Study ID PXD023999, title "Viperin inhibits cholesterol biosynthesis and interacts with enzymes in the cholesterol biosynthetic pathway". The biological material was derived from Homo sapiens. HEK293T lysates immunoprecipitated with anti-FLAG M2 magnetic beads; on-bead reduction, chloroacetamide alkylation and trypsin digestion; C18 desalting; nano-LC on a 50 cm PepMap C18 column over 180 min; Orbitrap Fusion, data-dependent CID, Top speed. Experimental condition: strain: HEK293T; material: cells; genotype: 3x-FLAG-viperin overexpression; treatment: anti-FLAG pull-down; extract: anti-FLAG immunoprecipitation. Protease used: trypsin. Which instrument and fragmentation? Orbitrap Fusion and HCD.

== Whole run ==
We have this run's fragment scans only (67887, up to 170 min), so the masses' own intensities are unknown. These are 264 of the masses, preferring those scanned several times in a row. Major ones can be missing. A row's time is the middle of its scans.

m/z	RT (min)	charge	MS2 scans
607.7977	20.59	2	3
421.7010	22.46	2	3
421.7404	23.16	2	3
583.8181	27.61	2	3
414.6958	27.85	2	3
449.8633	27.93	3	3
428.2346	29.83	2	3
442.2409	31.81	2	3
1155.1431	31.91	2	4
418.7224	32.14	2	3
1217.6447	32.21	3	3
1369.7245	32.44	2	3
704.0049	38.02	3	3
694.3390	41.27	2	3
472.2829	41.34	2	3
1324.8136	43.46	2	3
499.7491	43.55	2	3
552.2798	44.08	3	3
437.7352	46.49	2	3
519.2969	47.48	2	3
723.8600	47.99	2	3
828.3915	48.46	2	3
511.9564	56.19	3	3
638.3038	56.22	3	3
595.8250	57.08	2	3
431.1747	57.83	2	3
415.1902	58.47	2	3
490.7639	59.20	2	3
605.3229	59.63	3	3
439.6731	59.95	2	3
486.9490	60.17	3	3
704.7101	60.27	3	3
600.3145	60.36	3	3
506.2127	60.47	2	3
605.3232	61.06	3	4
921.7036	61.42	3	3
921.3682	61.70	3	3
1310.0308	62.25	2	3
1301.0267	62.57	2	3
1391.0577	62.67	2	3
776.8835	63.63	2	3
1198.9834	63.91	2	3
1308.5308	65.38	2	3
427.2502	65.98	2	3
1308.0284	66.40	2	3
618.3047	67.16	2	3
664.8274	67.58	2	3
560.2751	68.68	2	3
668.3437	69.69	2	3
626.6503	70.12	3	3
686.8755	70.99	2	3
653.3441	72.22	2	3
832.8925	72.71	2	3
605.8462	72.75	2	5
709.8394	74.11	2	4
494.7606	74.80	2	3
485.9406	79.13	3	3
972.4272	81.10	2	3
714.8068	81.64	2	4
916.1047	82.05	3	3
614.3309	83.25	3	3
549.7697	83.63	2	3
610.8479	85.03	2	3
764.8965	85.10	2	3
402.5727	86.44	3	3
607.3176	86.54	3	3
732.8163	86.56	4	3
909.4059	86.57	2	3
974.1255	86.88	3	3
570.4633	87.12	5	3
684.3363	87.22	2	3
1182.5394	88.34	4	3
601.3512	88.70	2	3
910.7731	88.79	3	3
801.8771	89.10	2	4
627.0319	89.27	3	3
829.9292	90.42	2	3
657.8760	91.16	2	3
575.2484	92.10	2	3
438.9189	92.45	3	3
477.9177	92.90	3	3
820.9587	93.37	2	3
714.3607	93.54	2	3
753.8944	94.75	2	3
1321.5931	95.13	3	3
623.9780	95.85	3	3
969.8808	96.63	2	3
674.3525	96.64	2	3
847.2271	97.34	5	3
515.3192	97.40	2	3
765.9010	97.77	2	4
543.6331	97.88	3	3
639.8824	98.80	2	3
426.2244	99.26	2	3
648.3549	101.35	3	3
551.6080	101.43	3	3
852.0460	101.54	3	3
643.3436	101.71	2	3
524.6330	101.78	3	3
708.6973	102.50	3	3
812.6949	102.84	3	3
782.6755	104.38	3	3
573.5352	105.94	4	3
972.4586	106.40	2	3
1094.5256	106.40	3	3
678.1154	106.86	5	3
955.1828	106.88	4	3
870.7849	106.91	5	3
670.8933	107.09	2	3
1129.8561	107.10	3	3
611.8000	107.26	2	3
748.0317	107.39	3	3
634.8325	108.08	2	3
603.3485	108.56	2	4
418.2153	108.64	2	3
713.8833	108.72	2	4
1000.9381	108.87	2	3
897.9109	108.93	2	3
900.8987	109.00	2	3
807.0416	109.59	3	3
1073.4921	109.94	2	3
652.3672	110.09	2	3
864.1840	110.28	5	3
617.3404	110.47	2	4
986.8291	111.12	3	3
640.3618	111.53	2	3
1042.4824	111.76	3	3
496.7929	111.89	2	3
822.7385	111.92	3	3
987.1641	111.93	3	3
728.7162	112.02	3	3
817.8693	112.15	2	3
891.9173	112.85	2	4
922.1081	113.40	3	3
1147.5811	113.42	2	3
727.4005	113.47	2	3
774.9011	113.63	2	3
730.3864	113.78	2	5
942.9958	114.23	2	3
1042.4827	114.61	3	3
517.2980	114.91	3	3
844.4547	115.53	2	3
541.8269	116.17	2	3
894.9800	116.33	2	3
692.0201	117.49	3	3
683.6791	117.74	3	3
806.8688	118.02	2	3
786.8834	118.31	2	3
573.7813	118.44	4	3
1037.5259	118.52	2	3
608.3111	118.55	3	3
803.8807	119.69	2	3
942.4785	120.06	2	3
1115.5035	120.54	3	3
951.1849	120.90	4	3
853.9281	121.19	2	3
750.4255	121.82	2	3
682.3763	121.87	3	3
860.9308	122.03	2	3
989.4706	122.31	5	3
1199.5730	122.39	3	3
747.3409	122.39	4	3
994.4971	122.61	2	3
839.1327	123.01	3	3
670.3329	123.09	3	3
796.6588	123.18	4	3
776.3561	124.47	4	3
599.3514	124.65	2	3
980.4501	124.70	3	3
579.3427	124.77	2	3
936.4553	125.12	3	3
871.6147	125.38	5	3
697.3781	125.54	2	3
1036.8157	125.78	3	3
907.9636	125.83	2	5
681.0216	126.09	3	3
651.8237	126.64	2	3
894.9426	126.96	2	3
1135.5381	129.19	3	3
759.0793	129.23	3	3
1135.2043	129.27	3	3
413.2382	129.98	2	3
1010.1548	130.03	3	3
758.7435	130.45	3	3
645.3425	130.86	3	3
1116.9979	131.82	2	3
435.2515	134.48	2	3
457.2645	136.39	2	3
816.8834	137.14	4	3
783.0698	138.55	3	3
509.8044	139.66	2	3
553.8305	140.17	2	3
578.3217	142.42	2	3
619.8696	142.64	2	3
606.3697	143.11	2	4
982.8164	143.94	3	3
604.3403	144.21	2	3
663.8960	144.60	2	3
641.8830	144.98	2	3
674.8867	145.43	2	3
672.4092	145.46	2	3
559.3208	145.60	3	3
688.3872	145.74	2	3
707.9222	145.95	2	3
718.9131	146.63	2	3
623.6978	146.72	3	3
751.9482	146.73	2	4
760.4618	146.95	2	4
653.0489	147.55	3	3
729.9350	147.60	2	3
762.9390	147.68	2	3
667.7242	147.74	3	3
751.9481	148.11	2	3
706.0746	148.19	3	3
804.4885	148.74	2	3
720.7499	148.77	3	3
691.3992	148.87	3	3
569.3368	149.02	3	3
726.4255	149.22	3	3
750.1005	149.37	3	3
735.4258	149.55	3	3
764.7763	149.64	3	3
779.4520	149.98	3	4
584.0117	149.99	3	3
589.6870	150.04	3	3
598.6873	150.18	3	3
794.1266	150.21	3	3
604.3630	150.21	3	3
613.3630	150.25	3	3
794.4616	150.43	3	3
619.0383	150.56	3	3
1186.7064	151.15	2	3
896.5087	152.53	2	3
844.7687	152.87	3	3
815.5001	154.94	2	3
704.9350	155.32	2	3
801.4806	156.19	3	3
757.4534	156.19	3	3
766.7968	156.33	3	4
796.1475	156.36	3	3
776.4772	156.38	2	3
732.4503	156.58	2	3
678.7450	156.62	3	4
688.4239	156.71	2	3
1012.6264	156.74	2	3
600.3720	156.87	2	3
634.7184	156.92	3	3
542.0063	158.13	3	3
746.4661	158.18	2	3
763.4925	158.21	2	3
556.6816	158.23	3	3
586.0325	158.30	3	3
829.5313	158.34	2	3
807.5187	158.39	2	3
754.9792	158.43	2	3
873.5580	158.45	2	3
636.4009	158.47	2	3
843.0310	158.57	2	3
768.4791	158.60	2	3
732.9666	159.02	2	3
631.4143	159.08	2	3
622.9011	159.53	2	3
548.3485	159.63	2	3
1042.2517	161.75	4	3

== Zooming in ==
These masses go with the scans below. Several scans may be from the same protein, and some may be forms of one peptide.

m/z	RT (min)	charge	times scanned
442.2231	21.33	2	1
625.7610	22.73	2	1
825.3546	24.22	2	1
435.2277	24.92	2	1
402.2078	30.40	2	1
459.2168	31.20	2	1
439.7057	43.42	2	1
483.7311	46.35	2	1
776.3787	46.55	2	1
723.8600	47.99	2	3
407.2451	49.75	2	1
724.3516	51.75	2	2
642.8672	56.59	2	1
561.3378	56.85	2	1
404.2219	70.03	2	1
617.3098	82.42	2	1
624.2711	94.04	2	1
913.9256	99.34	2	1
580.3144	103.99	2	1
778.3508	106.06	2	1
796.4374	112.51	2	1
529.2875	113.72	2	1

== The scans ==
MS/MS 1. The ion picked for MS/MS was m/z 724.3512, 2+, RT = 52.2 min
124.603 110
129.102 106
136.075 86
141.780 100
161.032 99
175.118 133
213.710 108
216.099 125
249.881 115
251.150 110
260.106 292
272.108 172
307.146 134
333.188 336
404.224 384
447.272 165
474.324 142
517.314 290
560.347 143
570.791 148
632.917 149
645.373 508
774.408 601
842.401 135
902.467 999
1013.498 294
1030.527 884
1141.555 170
Putative peptide: ASMQQQQ(+0.98)QLASAR (95%); alternatively ASMQQQQQ(+0.98)LASAR (5%)
Interpreted peaks (first sequence):
124.603 110 unknown
129.102 106 unknown
136.075 86 unknown
141.780 100 unknown
161.032 99 unknown
175.118 133 y1
213.710 108 unknown
216.099 125 unknown
249.881 115 unknown
251.150 110 unknown
260.106 292 internal MQ
272.108 172 b3-H2O
307.146 134 unknown
333.188 336 y3
404.224 384 y4
447.272 165 unknown
474.324 142 unknown
517.314 290 y5
560.347 143 unknown
570.791 148 y10-H2O++
632.917 149 unknown
645.373 508 y6
774.408 601 y7
842.401 135 unknown
902.467 999 y8
1013.498 294 y9-NH3
1030.527 884 y9
1141.555 170 y10-NH3

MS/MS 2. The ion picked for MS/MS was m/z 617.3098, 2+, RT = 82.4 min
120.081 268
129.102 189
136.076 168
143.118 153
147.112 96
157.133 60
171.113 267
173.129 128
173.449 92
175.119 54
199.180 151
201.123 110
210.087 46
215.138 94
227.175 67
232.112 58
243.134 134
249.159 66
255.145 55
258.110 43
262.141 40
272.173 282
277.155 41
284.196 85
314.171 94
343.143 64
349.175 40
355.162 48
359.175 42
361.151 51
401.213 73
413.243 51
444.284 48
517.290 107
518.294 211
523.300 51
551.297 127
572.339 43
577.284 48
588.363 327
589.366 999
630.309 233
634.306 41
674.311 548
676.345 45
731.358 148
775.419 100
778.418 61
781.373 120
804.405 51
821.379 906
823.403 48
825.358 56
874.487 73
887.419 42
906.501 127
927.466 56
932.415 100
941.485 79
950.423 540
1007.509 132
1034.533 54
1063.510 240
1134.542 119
Putative peptide: VALEFGSEEPR (99%)
Interpreted peaks:
120.081 268 F immonium
129.102 189 unknown
136.076 168 unknown
143.118 153 a2
147.112 96 unknown
157.133 60 unknown
171.113 267 b2
173.129 128 unknown
173.449 92 unknown
175.119 54 y1
199.180 151 unknown
201.123 110 unknown
210.087 46 unknown
215.138 94 internal LE-CO
227.175 67 unknown
232.112 58 unknown
243.134 134 internal LE
249.159 66 unknown
255.145 55 y2-NH3
258.110 43 unknown
262.141 40 unknown
272.173 282 y2
277.155 41 unknown
284.196 85 b3
314.171 94 internal ALE
343.143 64 unknown
349.175 40 unknown
355.162 48 unknown
359.175 42 unknown
361.151 51 unknown
401.213 73 y3
413.243 51 b4
444.284 48 unknown
517.290 107 unknown
518.294 211 unknown
523.300 51 unknown
551.297 127 unknown
572.339 43 unknown
577.284 48 unknown
588.363 327 unknown
589.366 999 unknown
630.309 233 unknown
634.306 41 unknown
674.311 548 y6
676.345 45 unknown
731.358 148 unknown
775.419 100 unknown
778.418 61 unknown
781.373 120 unknown
804.405 51 unknown
821.379 906 y7
823.403 48 unknown
825.358 56 unknown
874.487 73 unknown
887.419 42 unknown
906.501 127 unknown
927.466 56 unknown
932.415 100 y8-H2O
941.485 79 unknown
950.423 540 y8
1007.509 132 unknown
1034.533 54 unknown
1063.510 240 y9
1134.542 119 y10

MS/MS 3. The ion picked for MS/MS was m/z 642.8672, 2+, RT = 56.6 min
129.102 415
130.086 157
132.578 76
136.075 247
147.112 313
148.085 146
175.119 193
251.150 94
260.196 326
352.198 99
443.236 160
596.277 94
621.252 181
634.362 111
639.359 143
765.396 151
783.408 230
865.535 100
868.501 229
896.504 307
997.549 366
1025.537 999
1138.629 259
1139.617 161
Putative peptide: RGTQPVGSLELK (99%)
Interpreted peaks:
129.102 415 y1-H2O
130.086 157 y1-NH3
132.578 76 unknown
136.075 247 unknown
147.112 313 y1
148.085 146 unknown
175.119 193 unknown
251.150 94 unknown
260.196 326 y2
352.198 99 unknown
443.236 160 b4
596.277 94 unknown
621.252 181 unknown
634.362 111 prec-NH3++
639.359 143 b6
765.396 151 b8-H2O
783.408 230 b8
865.535 100 unknown
868.501 229 a9
896.504 307 b9
997.549 366 a10
1025.537 999 b10
1138.629 259 b11
1139.617 161 unknown

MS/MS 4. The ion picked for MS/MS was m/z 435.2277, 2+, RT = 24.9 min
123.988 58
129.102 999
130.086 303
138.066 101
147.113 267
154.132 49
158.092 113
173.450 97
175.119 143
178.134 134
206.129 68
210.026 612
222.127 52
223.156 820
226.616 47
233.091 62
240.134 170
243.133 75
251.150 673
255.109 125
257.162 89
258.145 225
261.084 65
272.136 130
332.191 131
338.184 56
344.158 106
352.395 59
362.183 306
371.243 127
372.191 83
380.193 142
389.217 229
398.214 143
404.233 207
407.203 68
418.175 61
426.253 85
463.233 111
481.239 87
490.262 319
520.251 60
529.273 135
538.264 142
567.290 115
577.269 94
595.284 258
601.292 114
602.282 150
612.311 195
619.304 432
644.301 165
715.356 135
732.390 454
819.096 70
Putative peptide: HLETGGQK (99%)
Interpreted peaks:
123.988 58 unknown
129.102 999 y1-H2O
130.086 303 y1-NH3
138.066 101 unknown
147.113 267 y1
154.132 49 unknown
158.092 113 unknown
173.450 97 unknown
175.119 143 unknown
178.134 134 unknown
206.129 68 unknown
210.026 612 unknown
222.127 52 unknown
223.156 820 a2
226.616 47 unknown
233.091 62 unknown
240.134 170 unknown
243.133 75 internal LE
251.150 673 b2
255.109 125 unknown
257.162 89 y2-H2O
258.145 225 y2-NH3
261.084 65 unknown
272.136 130 unknown
332.191 131 y3
338.184 56 unknown
344.158 106 internal TGGQ
352.395 59 unknown
362.183 306 b3-H2O
371.243 127 unknown
372.191 83 y4-NH3
380.193 142 b3
389.217 229 y4
398.214 143 unknown
404.233 207 unknown
407.203 68 unknown
418.175 61 unknown
426.253 85 unknown
463.233 111 b4-H2O
481.239 87 b4
490.262 319 y5
520.251 60 b5-H2O
529.273 135 unknown
538.264 142 b5
567.290 115 a6
577.269 94 b6-H2O
595.284 258 b6
601.292 114 y6-H2O
602.282 150 y6-NH3
612.311 195 unknown
619.304 432 y6
644.301 165 unknown
715.356 135 y7-NH3
732.390 454 y7
819.096 70 unknown

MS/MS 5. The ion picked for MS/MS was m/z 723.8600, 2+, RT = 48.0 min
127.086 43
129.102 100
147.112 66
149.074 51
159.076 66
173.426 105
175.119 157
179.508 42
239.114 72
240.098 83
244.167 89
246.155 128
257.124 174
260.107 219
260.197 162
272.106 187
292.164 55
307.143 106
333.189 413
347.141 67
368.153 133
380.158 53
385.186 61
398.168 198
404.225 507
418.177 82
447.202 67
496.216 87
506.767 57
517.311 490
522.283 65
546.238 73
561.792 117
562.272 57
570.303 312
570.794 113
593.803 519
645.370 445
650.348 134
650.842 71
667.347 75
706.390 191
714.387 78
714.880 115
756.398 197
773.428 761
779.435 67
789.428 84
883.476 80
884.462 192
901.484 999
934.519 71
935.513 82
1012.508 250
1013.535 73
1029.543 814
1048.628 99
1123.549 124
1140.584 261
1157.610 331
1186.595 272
Relative to scan 1, the neutral mass is about 0.98 Da lighter. The peaks in common include scan 1's y1, y3, y4, y5 and y6. Moved by the same mass: scan 1's y7 to 773.428, y8 to 901.484, y9 to 1029.543.
Putative peptide: ASMQQQQQLASAR (99%)
Interpreted peaks:
127.086 43 unknown
129.102 100 unknown
147.112 66 unknown
149.074 51 unknown
159.076 66 b2
173.426 105 unknown
175.119 157 y1
179.508 42 unknown
239.114 72 unknown
240.098 83 unknown
244.167 89 unknown
246.155 128 y2
257.124 174 internal QQ
260.107 219 internal MQ
260.197 162 unknown
272.106 187 b3-H2O
292.164 55 unknown
307.143 106 unknown
333.189 413 y3
347.141 67 internal SMQ
368.153 133 unknown
380.158 53 unknown
385.186 61 internal QQQ
398.168 198 unknown
404.225 507 y4
418.177 82 b4
447.202 67 unknown
496.216 87 unknown
506.767 57 y9-NH3++
517.311 490 y5
522.283 65 unknown
546.238 73 b5
561.792 117 unknown
562.272 57 unknown
570.303 312 y10-H2O++
570.794 113 y10-NH3++
593.803 519 unknown
645.370 445 y6
650.348 134 unknown
650.842 71 unknown
667.347 75 unknown
706.390 191 unknown
714.387 78 unknown
714.880 115 unknown
756.398 197 y7-NH3
773.428 761 y7
779.435 67 unknown
789.428 84 unknown
883.476 80 y8-H2O
884.462 192 y8-NH3
901.484 999 y8
934.519 71 unknown
935.513 82 unknown
1012.508 250 y9-NH3
1013.535 73 unknown
1029.543 814 y9
1048.628 99 unknown
1123.549 124 unknown
1140.584 261 y10-NH3
1157.610 331 y10
1186.595 272 unknown

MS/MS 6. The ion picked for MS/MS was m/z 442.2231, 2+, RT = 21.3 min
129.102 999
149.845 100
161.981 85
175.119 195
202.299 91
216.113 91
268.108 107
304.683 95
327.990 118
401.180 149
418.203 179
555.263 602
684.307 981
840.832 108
Putative peptide: AKEHNER (98%)
Interpreted peaks:
129.102 999 unknown
149.845 100 unknown
161.981 85 unknown
175.119 195 y1
202.299 91 unknown
216.113 91 unknown
268.108 107 unknown
304.683 95 unknown
327.990 118 unknown
401.180 149 y3-NH3
418.203 179 y3
555.263 602 y4
684.307 981 y5
840.832 108 unknown

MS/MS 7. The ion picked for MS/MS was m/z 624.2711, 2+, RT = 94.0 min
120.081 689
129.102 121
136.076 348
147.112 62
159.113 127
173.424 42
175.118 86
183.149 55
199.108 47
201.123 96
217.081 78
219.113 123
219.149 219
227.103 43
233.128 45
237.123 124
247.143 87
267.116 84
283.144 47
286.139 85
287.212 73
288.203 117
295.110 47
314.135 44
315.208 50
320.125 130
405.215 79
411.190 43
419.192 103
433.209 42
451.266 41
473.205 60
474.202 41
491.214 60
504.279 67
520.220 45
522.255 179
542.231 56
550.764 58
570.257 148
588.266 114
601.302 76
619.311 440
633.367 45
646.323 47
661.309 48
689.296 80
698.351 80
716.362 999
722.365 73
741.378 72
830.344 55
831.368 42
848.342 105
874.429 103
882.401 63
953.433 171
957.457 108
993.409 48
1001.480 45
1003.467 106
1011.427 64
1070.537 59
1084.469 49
Putative peptide: no reliable match

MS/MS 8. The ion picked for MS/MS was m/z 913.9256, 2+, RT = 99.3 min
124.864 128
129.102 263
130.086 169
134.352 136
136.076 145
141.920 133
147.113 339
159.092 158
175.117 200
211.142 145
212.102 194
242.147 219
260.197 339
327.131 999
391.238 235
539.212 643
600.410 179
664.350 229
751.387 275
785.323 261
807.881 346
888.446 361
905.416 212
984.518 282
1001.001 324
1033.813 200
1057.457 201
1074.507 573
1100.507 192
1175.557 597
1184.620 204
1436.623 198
Putative peptide: (-17.03)-QTPNDLTGEHSC(+57.02)IMLK (99%)
Interpreted peaks:
124.864 128 unknown
129.102 263 y1-H2O
130.086 169 y1-NH3
134.352 136 unknown
136.076 145 unknown
141.920 133 unknown
147.113 339 y1
159.092 158 unknown
175.117 200 unknown
211.142 145 unknown
212.102 194 internal PN
242.147 219 unknown
260.197 339 y2
327.131 999 internal PND
391.238 235 y3
539.212 643 b5
600.410 179 unknown
664.350 229 y5
751.387 275 y6
785.323 261 unknown
807.881 346 y14++
888.446 361 y7
905.416 212 prec-NH3++
984.518 282 unknown
1001.001 324 unknown
1033.813 200 unknown
1057.457 201 unknown
1074.507 573 y9
1100.507 192 unknown
1175.557 597 y10
1184.620 204 unknown
1436.623 198 b13

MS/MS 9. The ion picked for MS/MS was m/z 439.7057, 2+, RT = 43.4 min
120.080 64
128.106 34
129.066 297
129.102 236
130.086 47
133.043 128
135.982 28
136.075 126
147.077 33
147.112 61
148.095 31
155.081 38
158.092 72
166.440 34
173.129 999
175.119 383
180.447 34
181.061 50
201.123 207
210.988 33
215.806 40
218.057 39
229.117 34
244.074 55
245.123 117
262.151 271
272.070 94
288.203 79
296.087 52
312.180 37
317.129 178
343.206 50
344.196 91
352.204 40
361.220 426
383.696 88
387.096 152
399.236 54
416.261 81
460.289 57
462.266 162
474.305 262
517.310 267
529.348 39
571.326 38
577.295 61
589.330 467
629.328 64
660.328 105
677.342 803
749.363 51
Putative peptide: EC(+57.02)DIVSR (99%)
Interpreted peaks:
120.080 64 unknown
128.106 34 unknown
129.066 297 unknown
129.102 236 unknown
130.086 47 unknown
133.043 128 C(cam) immonium
135.982 28 unknown
136.075 126 unknown
147.077 33 unknown
147.112 61 unknown
148.095 31 unknown
155.081 38 unknown
158.092 72 y1-NH3
166.440 34 unknown
173.129 999 unknown
175.119 383 y1
180.447 34 unknown
181.061 50 unknown
201.123 207 unknown
210.988 33 unknown
215.806 40 unknown
218.057 39 unknown
229.117 34 unknown
244.074 55 unknown
245.123 117 y2-NH3
262.151 271 y2
272.070 94 b2-H2O
288.203 79 unknown
296.087 52 unknown
312.180 37 unknown
317.129 178 unknown
343.206 50 y3-H2O
344.196 91 y3-NH3
352.204 40 unknown
361.220 426 y3
383.696 88 unknown
387.096 152 b3-H2O
399.236 54 unknown
416.261 81 unknown
460.289 57 unknown
462.266 162 unknown
474.305 262 y4
517.310 267 unknown
529.348 39 unknown
571.326 38 unknown
577.295 61 unknown
589.330 467 y5
629.328 64 unknown
660.328 105 unknown
677.342 803 unknown
749.363 51 y6

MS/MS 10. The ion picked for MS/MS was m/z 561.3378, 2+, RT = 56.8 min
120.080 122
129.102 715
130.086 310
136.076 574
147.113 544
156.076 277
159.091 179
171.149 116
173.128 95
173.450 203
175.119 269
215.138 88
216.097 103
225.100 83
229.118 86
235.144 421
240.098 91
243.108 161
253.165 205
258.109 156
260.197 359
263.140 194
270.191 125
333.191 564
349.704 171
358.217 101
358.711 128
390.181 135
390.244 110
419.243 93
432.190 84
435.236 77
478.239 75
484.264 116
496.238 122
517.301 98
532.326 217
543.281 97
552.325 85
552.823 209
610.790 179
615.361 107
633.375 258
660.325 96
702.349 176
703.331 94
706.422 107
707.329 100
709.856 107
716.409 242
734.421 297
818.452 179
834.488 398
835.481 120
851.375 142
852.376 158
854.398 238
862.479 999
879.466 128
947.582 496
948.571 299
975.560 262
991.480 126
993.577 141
Putative peptide: RVYLTTQLK (99%)
Interpreted peaks:
120.080 122 unknown
129.102 715 y1-H2O
130.086 310 y1-NH3
136.076 574 Y immonium
147.113 544 y1
156.076 277 unknown
159.091 179 unknown
171.149 116 unknown
173.128 95 unknown
173.450 203 unknown
175.119 269 unknown
215.138 88 unknown
216.097 103 unknown
225.100 83 unknown
229.118 86 unknown
235.144 421 unknown
240.098 91 unknown
243.108 161 unknown
253.165 205 unknown
258.109 156 unknown
260.197 359 y2
263.140 194 unknown
270.191 125 unknown
333.191 564 unknown
349.704 171 unknown
358.217 101 unknown
358.711 128 b6-H2O++
390.181 135 unknown
390.244 110 unknown
419.243 93 b3
432.190 84 unknown
435.236 77 unknown
478.239 75 unknown
484.264 116 unknown
496.238 122 unknown
517.301 98 unknown
532.326 217 b4
543.281 97 unknown
552.325 85 prec-H2O++
552.823 209 prec-NH3++
610.790 179 unknown
615.361 107 b5-H2O
633.375 258 b5
660.325 96 unknown
702.349 176 unknown
703.331 94 unknown
706.422 107 a6
707.329 100 unknown
709.856 107 unknown
716.409 242 b6-H2O
734.421 297 b6
818.452 179 unknown
834.488 398 a7
835.481 120 unknown
851.375 142 unknown
852.376 158 unknown
854.398 238 unknown
862.479 999 b7
879.466 128 unknown
947.582 496 unknown
948.571 299 unknown
975.560 262 b8
991.480 126 unknown
993.577 141 unknown

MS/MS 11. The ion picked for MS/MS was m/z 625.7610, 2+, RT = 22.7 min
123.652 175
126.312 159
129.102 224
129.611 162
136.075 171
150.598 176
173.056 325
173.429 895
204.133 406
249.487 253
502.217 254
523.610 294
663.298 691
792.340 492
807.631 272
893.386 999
Putative peptide: DGGQTESNEEGK (90%)
Interpreted peaks:
123.652 175 unknown
126.312 159 unknown
129.102 224 y1-H2O
129.611 162 unknown
136.075 171 unknown
150.598 176 unknown
173.056 325 b2
173.429 895 unknown
204.133 406 y2
249.487 253 unknown
502.217 254 y9-H2O++
523.610 294 unknown
663.298 691 y6
792.340 492 y7
807.631 272 unknown
893.386 999 y8

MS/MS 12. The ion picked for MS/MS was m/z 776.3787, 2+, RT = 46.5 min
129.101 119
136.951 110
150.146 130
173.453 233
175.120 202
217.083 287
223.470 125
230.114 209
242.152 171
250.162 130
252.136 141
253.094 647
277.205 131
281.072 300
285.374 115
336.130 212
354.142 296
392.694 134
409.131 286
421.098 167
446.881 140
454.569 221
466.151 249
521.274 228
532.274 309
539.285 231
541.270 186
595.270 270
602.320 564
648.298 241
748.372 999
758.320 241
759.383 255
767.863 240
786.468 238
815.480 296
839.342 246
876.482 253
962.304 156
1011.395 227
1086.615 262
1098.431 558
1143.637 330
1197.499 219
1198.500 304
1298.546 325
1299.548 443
Putative peptide: C(+39.99)HQGPIKPYQQGR (75%)
Interpreted peaks:
129.101 119 unknown
136.951 110 unknown
150.146 130 unknown
173.453 233 unknown
175.120 202 y1
217.083 287 unknown
223.470 125 unknown
230.114 209 unknown
242.152 171 unknown
250.162 130 unknown
252.136 141 unknown
253.094 647 unknown
277.205 131 unknown
281.072 300 b2
285.374 115 unknown
336.130 212 unknown
354.142 296 unknown
392.694 134 unknown
409.131 286 b3
421.098 167 unknown
446.881 140 unknown
454.569 221 unknown
466.151 249 b4
521.274 228 unknown
532.274 309 unknown
539.285 231 unknown
541.270 186 unknown
595.270 270 unknown
602.320 564 unknown
648.298 241 unknown
748.372 999 y6
758.320 241 unknown
759.383 255 unknown
767.863 240 prec-NH3++
786.468 238 unknown
815.480 296 unknown
839.342 246 unknown
876.482 253 y7
962.304 156 unknown
1011.395 227 unknown
1086.615 262 y9
1098.431 558 unknown
1143.637 330 y10
1197.499 219 unknown
1198.500 304 unknown
1298.546 325 unknown
1299.548 443 unknown

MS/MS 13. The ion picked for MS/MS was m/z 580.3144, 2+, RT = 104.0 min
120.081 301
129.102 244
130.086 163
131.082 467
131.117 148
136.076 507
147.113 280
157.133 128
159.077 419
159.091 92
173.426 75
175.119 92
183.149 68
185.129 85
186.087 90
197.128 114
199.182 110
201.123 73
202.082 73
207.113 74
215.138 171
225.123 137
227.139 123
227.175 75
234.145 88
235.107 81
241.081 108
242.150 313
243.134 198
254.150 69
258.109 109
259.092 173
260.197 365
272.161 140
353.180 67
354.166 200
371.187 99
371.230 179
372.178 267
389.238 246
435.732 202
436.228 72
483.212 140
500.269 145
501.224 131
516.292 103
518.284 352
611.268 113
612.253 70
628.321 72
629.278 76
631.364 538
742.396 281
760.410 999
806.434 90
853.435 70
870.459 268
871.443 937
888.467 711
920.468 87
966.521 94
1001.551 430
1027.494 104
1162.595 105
Putative peptide: SALQELEELK (99%)
Interpreted peaks:
120.081 301 unknown
129.102 244 y1-H2O
130.086 163 y1-NH3
131.082 467 a2
131.117 148 unknown
136.076 507 unknown
147.113 280 y1
157.133 128 internal AL-CO
159.077 419 b2
159.091 92 unknown
173.426 75 unknown
175.119 92 unknown
183.149 68 unknown
185.129 85 internal AL
186.087 90 unknown
197.128 114 unknown
199.182 110 unknown
201.123 73 unknown
202.082 73 unknown
207.113 74 unknown
215.138 171 internal EL-CO
225.123 137 internal EL-H2O
227.139 123 unknown
227.175 75 unknown
234.145 88 unknown
235.107 81 unknown
241.081 108 internal EE-H2O
242.150 313 internal LQ
243.134 198 internal EL
254.150 69 b3-H2O
258.109 109 internal QE
259.092 173 internal EE
260.197 365 y2
272.161 140 b3
353.180 67 unknown
354.166 200 internal ELE-H2O
371.187 99 unknown
371.230 179 y3-H2O
372.178 267 internal ELE
389.238 246 y3
435.732 202 y7-H2O++
436.228 72 y7-NH3++
483.212 140 unknown
500.269 145 y4-H2O
501.224 131 unknown
516.292 103 unknown
518.284 352 y4
611.268 113 unknown
612.253 70 unknown
628.321 72 unknown
629.278 76 unknown
631.364 538 y5
742.396 281 y6-H2O
760.410 999 y6
806.434 90 unknown
853.435 70 unknown
870.459 268 y7-H2O
871.443 937 y7-NH3
888.467 711 y7
920.468 87 unknown
966.521 94 unknown
1001.551 430 y8
1027.494 104 unknown
1162.595 105 unknown

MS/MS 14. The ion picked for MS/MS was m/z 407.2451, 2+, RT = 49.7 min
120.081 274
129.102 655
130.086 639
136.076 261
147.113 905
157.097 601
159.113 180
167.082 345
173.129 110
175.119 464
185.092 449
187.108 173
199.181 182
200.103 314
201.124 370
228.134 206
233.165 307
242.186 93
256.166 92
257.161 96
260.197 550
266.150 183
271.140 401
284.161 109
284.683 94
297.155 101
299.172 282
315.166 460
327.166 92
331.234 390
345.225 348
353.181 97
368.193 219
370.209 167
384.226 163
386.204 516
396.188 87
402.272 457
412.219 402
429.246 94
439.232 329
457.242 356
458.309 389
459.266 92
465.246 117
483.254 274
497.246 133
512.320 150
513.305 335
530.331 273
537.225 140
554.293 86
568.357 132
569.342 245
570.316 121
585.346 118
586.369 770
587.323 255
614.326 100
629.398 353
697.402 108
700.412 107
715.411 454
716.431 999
Putative peptide: PSVQAALK (99%)
Interpreted peaks:
120.081 274 unknown
129.102 655 y1-H2O
130.086 639 y1-NH3
136.076 261 unknown
147.113 905 y1
157.097 601 a2
159.113 180 internal SV-CO
167.082 345 b2-H2O
173.129 110 unknown
175.119 464 unknown
185.092 449 b2
187.108 173 internal SV
199.181 182 unknown
200.103 314 internal QA
201.124 370 unknown
228.134 206 internal VQ
233.165 307 unknown
242.186 93 y2-H2O
256.166 92 a3
257.161 96 unknown
260.197 550 y2
266.150 183 b3-H2O
271.140 401 internal QAA
284.161 109 b3
284.683 94 unknown
297.155 101 internal SVQ-H2O
299.172 282 internal VQA
315.166 460 internal SVQ
327.166 92 unknown
331.234 390 y3
345.225 348 unknown
353.181 97 unknown
368.193 219 unknown
370.209 167 internal VQAA
384.226 163 a4
386.204 516 internal SVQA
396.188 87 unknown
402.272 457 y4
412.219 402 b4
429.246 94 unknown
439.232 329 unknown
457.242 356 unknown
458.309 389 unknown
459.266 92 unknown
465.246 117 b5-H2O
483.254 274 b5
497.246 133 unknown
512.320 150 unknown
513.305 335 y5-NH3
530.331 273 y5
537.225 140 unknown
554.293 86 b6
568.357 132 unknown
569.342 245 unknown
570.316 121 unknown
585.346 118 unknown
586.369 770 unknown
587.323 255 unknown
614.326 100 unknown
629.398 353 y6
697.402 108 unknown
700.412 107 unknown
715.411 454 unknown
716.431 999 y7

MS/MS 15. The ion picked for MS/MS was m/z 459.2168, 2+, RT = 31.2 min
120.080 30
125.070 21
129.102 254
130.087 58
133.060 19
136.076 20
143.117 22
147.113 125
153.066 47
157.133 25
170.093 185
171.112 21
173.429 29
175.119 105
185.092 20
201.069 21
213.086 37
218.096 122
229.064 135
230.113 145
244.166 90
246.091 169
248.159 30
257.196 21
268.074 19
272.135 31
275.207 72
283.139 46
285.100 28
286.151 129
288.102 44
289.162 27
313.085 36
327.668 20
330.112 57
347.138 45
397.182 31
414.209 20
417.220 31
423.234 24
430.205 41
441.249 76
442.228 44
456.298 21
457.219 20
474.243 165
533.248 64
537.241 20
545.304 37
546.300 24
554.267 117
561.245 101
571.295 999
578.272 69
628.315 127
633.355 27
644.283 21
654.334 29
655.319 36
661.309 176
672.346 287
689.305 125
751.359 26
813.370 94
Putative peptide: NMTPGQNR (99%)
Interpreted peaks:
120.080 30 unknown
125.070 21 unknown
129.102 254 unknown
130.087 58 unknown
133.060 19 unknown
136.076 20 unknown
143.117 22 unknown
147.113 125 unknown
153.066 47 unknown
157.133 25 unknown
170.093 185 unknown
171.112 21 unknown
173.429 29 unknown
175.119 105 y1
185.092 20 unknown
201.069 21 unknown
213.086 37 unknown
218.096 122 a2
229.064 135 b2-NH3
230.113 145 unknown
244.166 90 unknown
246.091 169 b2
248.159 30 unknown
257.196 21 unknown
268.074 19 unknown
272.135 31 y2-NH3
275.207 72 unknown
283.139 46 internal PGQ
285.100 28 unknown
286.151 129 y5++
288.102 44 unknown
289.162 27 y2
313.085 36 unknown
327.668 20 y6-H2O++
330.112 57 b3-NH3
347.138 45 b3
397.182 31 internal PGQN
414.209 20 unknown
417.220 31 y3
423.234 24 unknown
430.205 41 unknown
441.249 76 unknown
442.228 44 unknown
456.298 21 unknown
457.219 20 y4-NH3
474.243 165 y4
533.248 64 unknown
537.241 20 unknown
545.304 37 unknown
546.300 24 unknown
554.267 117 y5-NH3
561.245 101 unknown
571.295 999 y5
578.272 69 unknown
628.315 127 unknown
633.355 27 unknown
644.283 21 unknown
654.334 29 y6-H2O
655.319 36 y6-NH3
661.309 176 unknown
672.346 287 y6
689.305 125 unknown
751.359 26 unknown
813.370 94 unknown

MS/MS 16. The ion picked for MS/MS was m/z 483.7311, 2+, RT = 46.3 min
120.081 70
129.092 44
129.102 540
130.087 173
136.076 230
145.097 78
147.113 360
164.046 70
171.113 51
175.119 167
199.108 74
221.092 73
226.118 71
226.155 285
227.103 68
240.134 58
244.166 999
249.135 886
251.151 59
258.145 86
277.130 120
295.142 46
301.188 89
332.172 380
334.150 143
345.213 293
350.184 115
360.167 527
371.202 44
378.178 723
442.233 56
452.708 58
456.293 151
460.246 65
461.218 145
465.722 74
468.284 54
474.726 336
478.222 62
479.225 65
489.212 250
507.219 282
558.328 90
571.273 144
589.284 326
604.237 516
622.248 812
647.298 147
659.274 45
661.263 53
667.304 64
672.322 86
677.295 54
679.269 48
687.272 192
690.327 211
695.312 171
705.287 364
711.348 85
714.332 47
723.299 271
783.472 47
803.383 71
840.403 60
Putative peptide: FFPDTDPK (90%)
Interpreted peaks:
120.081 70 F immonium
129.092 44 unknown
129.102 540 y1-H2O
130.087 173 y1-NH3
136.076 230 unknown
145.097 78 unknown
147.113 360 y1
164.046 70 unknown
171.113 51 unknown
175.119 167 unknown
199.108 74 unknown
221.092 73 unknown
226.118 71 unknown
226.155 285 y2-H2O
227.103 68 unknown
240.134 58 unknown
244.166 999 y2
249.135 886 unknown
251.151 59 unknown
258.145 86 unknown
277.130 120 b2-H2O
295.142 46 b2
301.188 89 unknown
332.172 380 unknown
334.150 143 unknown
345.213 293 unknown
350.184 115 unknown
360.167 527 unknown
371.202 44 unknown
378.178 723 unknown
442.233 56 y4-H2O
452.708 58 unknown
456.293 151 unknown
460.246 65 y4
461.218 145 unknown
465.722 74 unknown
468.284 54 unknown
474.726 336 prec-H2O++
478.222 62 unknown
479.225 65 unknown
489.212 250 b4-H2O
507.219 282 b4
558.328 90 unknown
571.273 144 unknown
589.284 326 unknown
604.237 516 unknown
622.248 812 unknown
647.298 147 unknown
659.274 45 unknown
661.263 53 unknown
667.304 64 unknown
672.322 86 y6
677.295 54 unknown
679.269 48 unknown
687.272 192 unknown
690.327 211 unknown
695.312 171 unknown
705.287 364 b6-H2O
711.348 85 unknown
714.332 47 unknown
723.299 271 b6
783.472 47 unknown
803.383 71 unknown
840.403 60 unknown

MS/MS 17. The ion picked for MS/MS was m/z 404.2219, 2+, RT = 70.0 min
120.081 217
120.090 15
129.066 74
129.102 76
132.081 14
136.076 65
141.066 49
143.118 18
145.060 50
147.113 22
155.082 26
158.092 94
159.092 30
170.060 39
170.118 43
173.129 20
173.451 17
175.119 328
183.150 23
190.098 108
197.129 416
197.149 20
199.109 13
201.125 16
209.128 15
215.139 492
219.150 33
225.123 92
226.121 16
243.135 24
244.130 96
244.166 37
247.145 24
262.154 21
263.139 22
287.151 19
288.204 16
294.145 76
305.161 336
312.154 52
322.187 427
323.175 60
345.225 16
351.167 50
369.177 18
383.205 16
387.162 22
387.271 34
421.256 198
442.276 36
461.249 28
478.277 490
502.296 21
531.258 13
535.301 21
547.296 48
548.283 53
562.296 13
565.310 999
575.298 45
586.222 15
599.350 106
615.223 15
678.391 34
Putative peptide: ELSGVFR (99%)
Interpreted peaks:
120.081 217 F immonium
120.090 15 unknown
129.066 74 unknown
129.102 76 unknown
132.081 14 unknown
136.076 65 unknown
141.066 49 unknown
143.118 18 unknown
145.060 50 internal SG
147.113 22 unknown
155.082 26 unknown
158.092 94 y1-NH3
159.092 30 unknown
170.060 39 unknown
170.118 43 unknown
173.129 20 internal LS-CO
173.451 17 unknown
175.119 328 y1
183.150 23 unknown
190.098 108 unknown
197.129 416 unknown
197.149 20 unknown
199.109 13 unknown
201.125 16 internal LS
209.128 15 unknown
215.139 492 a2
219.150 33 internal VF-CO
225.123 92 b2-H2O
226.121 16 unknown
243.135 24 b2
244.130 96 internal SGV
244.166 37 unknown
247.145 24 internal VF
262.154 21 unknown
263.139 22 unknown
287.151 19 unknown
288.204 16 unknown
294.145 76 unknown
305.161 336 y2-NH3
312.154 52 b3-H2O
322.187 427 y2
323.175 60 unknown
345.225 16 unknown
351.167 50 unknown
369.177 18 b4-H2O
383.205 16 unknown
387.162 22 unknown
387.271 34 unknown
421.256 198 y3
442.276 36 unknown
461.249 28 y4-NH3
478.277 490 y4
502.296 21 unknown
531.258 13 unknown
535.301 21 unknown
547.296 48 y5-H2O
548.283 53 y5-NH3
562.296 13 unknown
565.310 999 y5
575.298 45 unknown
586.222 15 unknown
599.350 106 unknown
615.223 15 unknown
678.391 34 y6

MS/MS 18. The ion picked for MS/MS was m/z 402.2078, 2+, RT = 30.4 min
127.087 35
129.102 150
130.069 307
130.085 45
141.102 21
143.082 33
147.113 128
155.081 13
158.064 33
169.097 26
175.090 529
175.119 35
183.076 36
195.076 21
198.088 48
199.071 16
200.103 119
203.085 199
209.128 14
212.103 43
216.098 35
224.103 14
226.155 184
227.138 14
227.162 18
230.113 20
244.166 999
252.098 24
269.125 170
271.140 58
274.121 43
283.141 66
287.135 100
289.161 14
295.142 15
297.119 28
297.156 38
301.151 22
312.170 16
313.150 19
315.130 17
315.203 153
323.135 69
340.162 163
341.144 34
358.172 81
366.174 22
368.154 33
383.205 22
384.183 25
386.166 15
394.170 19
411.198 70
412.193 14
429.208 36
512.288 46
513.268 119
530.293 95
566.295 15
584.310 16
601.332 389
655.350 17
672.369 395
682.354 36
Putative peptide: MAAQSAPK (99%)
Interpreted peaks:
127.087 35 unknown
129.102 150 y1-H2O
130.069 307 unknown
130.085 45 y1-NH3
141.102 21 internal AP-CO
143.082 33 internal AA
147.113 128 y1
155.081 13 unknown
158.064 33 unknown
169.097 26 internal AP
175.090 529 a2
175.119 35 unknown
183.076 36 unknown
195.076 21 unknown
198.088 48 internal QS-H2O
199.071 16 unknown
200.103 119 internal AQ
203.085 199 b2
209.128 14 unknown
212.103 43 unknown
216.098 35 internal QS
224.103 14 unknown
226.155 184 y2-H2O
227.138 14 y2-NH3
227.162 18 unknown
230.113 20 unknown
244.166 999 y2
252.098 24 unknown
269.125 170 internal AQS-H2O
271.140 58 internal AAQ
274.121 43 b3
283.141 66 unknown
287.135 100 internal AQS
289.161 14 unknown
295.142 15 unknown
297.119 28 unknown
297.156 38 unknown
301.151 22 unknown
312.170 16 unknown
313.150 19 unknown
315.130 17 unknown
315.203 153 y3
323.135 69 unknown
340.162 163 unknown
341.144 34 unknown
358.172 81 internal AAQS
366.174 22 unknown
368.154 33 unknown
383.205 22 unknown
384.183 25 unknown
386.166 15 unknown
394.170 19 unknown
411.198 70 unknown
412.193 14 unknown
429.208 36 unknown
512.288 46 y5-H2O
513.268 119 y5-NH3
530.293 95 y5
566.295 15 unknown
584.310 16 y6-NH3
601.332 389 y6
655.350 17 unknown
672.369 395 y7
682.354 36 unknown

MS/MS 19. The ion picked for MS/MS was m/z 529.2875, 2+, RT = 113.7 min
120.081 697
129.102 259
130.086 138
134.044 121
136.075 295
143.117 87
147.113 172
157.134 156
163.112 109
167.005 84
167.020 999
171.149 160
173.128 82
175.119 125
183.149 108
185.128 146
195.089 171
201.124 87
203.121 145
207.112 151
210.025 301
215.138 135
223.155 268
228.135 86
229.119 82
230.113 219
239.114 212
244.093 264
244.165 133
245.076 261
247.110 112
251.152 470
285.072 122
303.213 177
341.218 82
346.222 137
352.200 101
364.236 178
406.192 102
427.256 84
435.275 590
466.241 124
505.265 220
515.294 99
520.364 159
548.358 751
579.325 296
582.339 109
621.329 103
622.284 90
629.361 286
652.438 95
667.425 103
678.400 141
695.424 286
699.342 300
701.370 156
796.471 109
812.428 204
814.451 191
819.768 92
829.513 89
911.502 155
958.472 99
Putative peptide: HLIALFTQD (99%)
Interpreted peaks:
120.081 697 F immonium
129.102 259 unknown
130.086 138 unknown
134.044 121 y1
136.075 295 unknown
143.117 87 unknown
147.113 172 unknown
157.134 156 unknown
163.112 109 unknown
167.005 84 unknown
167.020 999 unknown
171.149 160 unknown
173.128 82 unknown
175.119 125 unknown
183.149 108 unknown
185.128 146 unknown
195.089 171 unknown
201.124 87 unknown
203.121 145 unknown
207.112 151 unknown
210.025 301 unknown
215.138 135 unknown
223.155 268 a2
228.135 86 unknown
229.119 82 unknown
230.113 219 unknown
239.114 212 unknown
244.093 264 y2-H2O
244.165 133 unknown
245.076 261 y2-NH3
247.110 112 unknown
251.152 470 b2
285.072 122 unknown
303.213 177 unknown
341.218 82 unknown
346.222 137 b3-H2O
352.200 101 unknown
364.236 178 b3
406.192 102 unknown
427.256 84 unknown
435.275 590 b4
466.241 124 unknown
505.265 220 unknown
515.294 99 unknown
520.364 159 a5
548.358 751 b5
579.325 296 unknown
582.339 109 unknown
621.329 103 unknown
622.284 90 unknown
629.361 286 unknown
652.438 95 unknown
667.425 103 unknown
678.400 141 unknown
695.424 286 b6
699.342 300 unknown
701.370 156 unknown
796.471 109 b7
812.428 204 unknown
814.451 191 unknown
819.768 92 unknown
829.513 89 unknown
911.502 155 unknown
958.472 99 unknown

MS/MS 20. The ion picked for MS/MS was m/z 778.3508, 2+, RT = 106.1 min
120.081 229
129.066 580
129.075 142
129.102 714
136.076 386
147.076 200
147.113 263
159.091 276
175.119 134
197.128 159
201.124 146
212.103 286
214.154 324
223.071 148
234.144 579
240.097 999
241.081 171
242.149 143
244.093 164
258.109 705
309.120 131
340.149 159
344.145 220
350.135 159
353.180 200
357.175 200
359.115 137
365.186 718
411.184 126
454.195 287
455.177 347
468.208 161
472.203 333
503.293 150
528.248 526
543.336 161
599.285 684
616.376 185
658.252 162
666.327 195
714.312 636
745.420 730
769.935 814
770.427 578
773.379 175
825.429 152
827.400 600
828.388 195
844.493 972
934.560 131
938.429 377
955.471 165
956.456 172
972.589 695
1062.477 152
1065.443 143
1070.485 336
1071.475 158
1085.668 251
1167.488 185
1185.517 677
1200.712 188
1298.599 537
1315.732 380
Putative peptide: EQLDN(+0.98)QLDAYMSK (95%)
Interpreted peaks:
120.081 229 unknown
129.066 580 unknown
129.075 142 unknown
129.102 714 y1-H2O
136.076 386 Y immonium
147.076 200 unknown
147.113 263 y1
159.091 276 unknown
175.119 134 unknown
197.128 159 unknown
201.124 146 unknown
212.103 286 unknown
214.154 324 internal QL-CO
223.071 148 unknown
234.144 579 y2
240.097 999 b2-H2O
241.081 171 b2-NH3
242.149 143 internal QL
244.093 164 internal N(+0.98)Q
258.109 705 b2
309.120 131 unknown
340.149 159 unknown
344.145 220 internal LDN(+0.98)
350.135 159 internal DAY
353.180 200 b3-H2O
357.175 200 internal QLD
359.115 137 unknown
365.186 718 y3
411.184 126 unknown
454.195 287 unknown
455.177 347 unknown
468.208 161 b4-H2O
472.203 333 internal QLDN(+0.98)
503.293 150 unknown
528.248 526 y4
543.336 161 unknown
599.285 684 y5
616.376 185 unknown
658.252 162 unknown
666.327 195 unknown
714.312 636 y6
745.420 730 unknown
769.935 814 unknown
770.427 578 unknown
773.379 175 unknown
825.429 152 unknown
827.400 600 y7
828.388 195 unknown
844.493 972 unknown
934.560 131 unknown
938.429 377 y8-NH3
955.471 165 y8
956.456 172 unknown
972.589 695 unknown
1062.477 152 unknown
1065.443 143 unknown
1070.485 336 y9
1071.475 158 unknown
1085.668 251 unknown
1167.488 185 y10-H2O
1185.517 677 y10
1200.712 188 unknown
1298.599 537 y11
1315.732 380 unknown

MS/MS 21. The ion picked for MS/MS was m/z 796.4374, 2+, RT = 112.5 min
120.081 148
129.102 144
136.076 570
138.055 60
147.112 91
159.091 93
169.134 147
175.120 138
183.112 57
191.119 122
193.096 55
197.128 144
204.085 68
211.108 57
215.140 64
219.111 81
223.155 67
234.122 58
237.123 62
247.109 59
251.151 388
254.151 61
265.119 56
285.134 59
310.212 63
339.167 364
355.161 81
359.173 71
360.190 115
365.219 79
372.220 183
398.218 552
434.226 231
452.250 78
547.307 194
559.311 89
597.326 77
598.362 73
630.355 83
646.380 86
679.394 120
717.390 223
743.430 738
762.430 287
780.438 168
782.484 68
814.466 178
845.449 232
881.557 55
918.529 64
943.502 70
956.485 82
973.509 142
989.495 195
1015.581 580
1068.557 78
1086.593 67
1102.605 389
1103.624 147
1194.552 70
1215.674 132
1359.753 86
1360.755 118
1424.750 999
Putative peptide: AFGTLSPSLGNSSILK (85%)
Interpreted peaks:
120.081 148 F immonium
129.102 144 y1-H2O
136.076 570 unknown
138.055 60 unknown
147.112 91 y1
159.091 93 unknown
169.134 147 unknown
175.120 138 unknown
183.112 57 unknown
191.119 122 a2
193.096 55 unknown
197.128 144 unknown
204.085 68 unknown
211.108 57 unknown
215.140 64 unknown
219.111 81 b2
223.155 67 unknown
234.122 58 unknown
237.123 62 unknown
247.109 59 unknown
251.151 388 unknown
254.151 61 unknown
265.119 56 unknown
285.134 59 unknown
310.212 63 unknown
339.167 364 unknown
355.161 81 unknown
359.173 71 b4-H2O
360.190 115 unknown
365.219 79 unknown
372.220 183 unknown
398.218 552 unknown
434.226 231 unknown
452.250 78 unknown
547.307 194 unknown
559.311 89 unknown
597.326 77 unknown
598.362 73 unknown
630.355 83 unknown
646.380 86 unknown
679.394 120 unknown
717.390 223 unknown
743.430 738 unknown
762.430 287 unknown
780.438 168 unknown
782.484 68 unknown
814.466 178 y8-NH3
845.449 232 unknown
881.557 55 unknown
918.529 64 y9
943.502 70 unknown
956.485 82 unknown
973.509 142 unknown
989.495 195 unknown
1015.581 580 y10
1068.557 78 unknown
1086.593 67 unknown
1102.605 389 y11
1103.624 147 unknown
1194.552 70 unknown
1215.674 132 y12
1359.753 86 unknown
1360.755 118 unknown
1424.750 999 unknown

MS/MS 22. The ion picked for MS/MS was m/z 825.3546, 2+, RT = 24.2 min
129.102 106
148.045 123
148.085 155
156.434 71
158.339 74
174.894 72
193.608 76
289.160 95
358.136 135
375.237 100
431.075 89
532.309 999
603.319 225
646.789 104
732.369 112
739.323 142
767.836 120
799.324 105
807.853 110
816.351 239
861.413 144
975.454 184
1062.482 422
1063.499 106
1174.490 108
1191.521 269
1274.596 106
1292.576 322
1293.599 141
Relative to scan 11, this peptide measures about 399.19 Da heavier. Moved by the same mass: scan 11's y2 to 603.319 (y5 here), y6 to 1062.482 (y9 here), y7 to 1191.521 (y10 here), y8 to 1292.576 (y11 here).
Putative peptide: DGGQTESNEEGKENR (99%)
Interpreted peaks:
129.102 106 unknown
148.045 123 unknown
148.085 155 unknown
156.434 71 unknown
158.339 74 unknown
174.894 72 unknown
193.608 76 unknown
289.160 95 y2
358.136 135 b4
375.237 100 unknown
431.075 89 unknown
532.309 999 unknown
603.319 225 y5
646.789 104 y11++
732.369 112 y6
739.323 142 y13++
767.836 120 y14++
799.324 105 unknown
807.853 110 unknown
816.351 239 prec-H2O++
861.413 144 y7
975.454 184 y8
1062.482 422 y9
1063.499 106 unknown
1174.490 108 y10-NH3
1191.521 269 y10
1274.596 106 unknown
1292.576 322 y11
1293.599 141 unknown

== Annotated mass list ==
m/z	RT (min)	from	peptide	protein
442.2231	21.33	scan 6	AKEHNER	FKBP5
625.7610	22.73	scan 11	DGGQTESNEEGK	UBAP2L
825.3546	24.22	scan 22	DGGQTESNEEGKENR	UBAP2L
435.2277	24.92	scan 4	HLETGGQK	GBF1
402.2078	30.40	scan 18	MAAQSAPK	CHTOP
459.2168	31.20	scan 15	NMTPGQNR	NUP153
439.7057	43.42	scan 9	EC(+57.02)DIVSR	CLASP1
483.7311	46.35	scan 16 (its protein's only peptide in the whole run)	FFPDTDPK	RCVRN (rests on one peptide)
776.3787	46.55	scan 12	C(+39.99)HQGPIKPYQQGR (uncertain)	NUP153, if the peptide is right
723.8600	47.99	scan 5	ASMQQQQQLASAR	CHTOP
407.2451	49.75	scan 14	PSVQAALK	CHTOP
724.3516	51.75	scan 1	ASMQQQQ(+0.98)QLASAR (site uncertain)	CHTOP
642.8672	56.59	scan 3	RGTQPVGSLELK	TTF2
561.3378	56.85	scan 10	RVYLTTQLK	TTF2
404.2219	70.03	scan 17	ELSGVFR	IRS4
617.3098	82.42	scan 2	VALEFGSEEPR	TTF2
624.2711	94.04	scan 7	not assigned	-
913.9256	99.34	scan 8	(-17.03)-QTPNDLTGEHSC(+57.02)IMLK	NAT10
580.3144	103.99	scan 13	SALQELEELK	CDC27
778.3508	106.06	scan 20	EQLDN(+0.98)QLDAYMSK	CHTOP
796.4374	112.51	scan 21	AFGTLSPSLGNSSILK	NUP153
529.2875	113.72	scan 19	HLIALFTQD	IRS4

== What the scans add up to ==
- Scans 1, 5, 14, 18 and 20: 4 peptides of Chromatin target of PRMT1 protein (CHTOP, Q9Y3Y2). These scans cover residues 1-8, 39-51, 63-70 and 214-226 of its 248 residues.
- Scans 2, 3 and 10: 3 peptides of Transcription termination factor 2 (TTF2, Q9UNY4). These scans cover residues 414-422, 498-509 and 891-901 of its 1162 residues.
- Scans 11 and 22: 2 peptides of Ubiquitin-associated protein 2-like (UBAP2L, Q14157). These scans cover residues 110-124 of its 1087 residues.
- Scans 15 and 21: 2 peptides of Nuclear pore complex protein Nup153 (NUP153, P49790). These scans cover residues 235-250 and 411-418 of its 1475 residues. Scan 12 may belong here too.
- Scans 17 and 19: 2 peptides of Insulin receptor substrate 4 (IRS4, O14654). These scans cover residues 166-174 and 249-255 of its 1257 residues.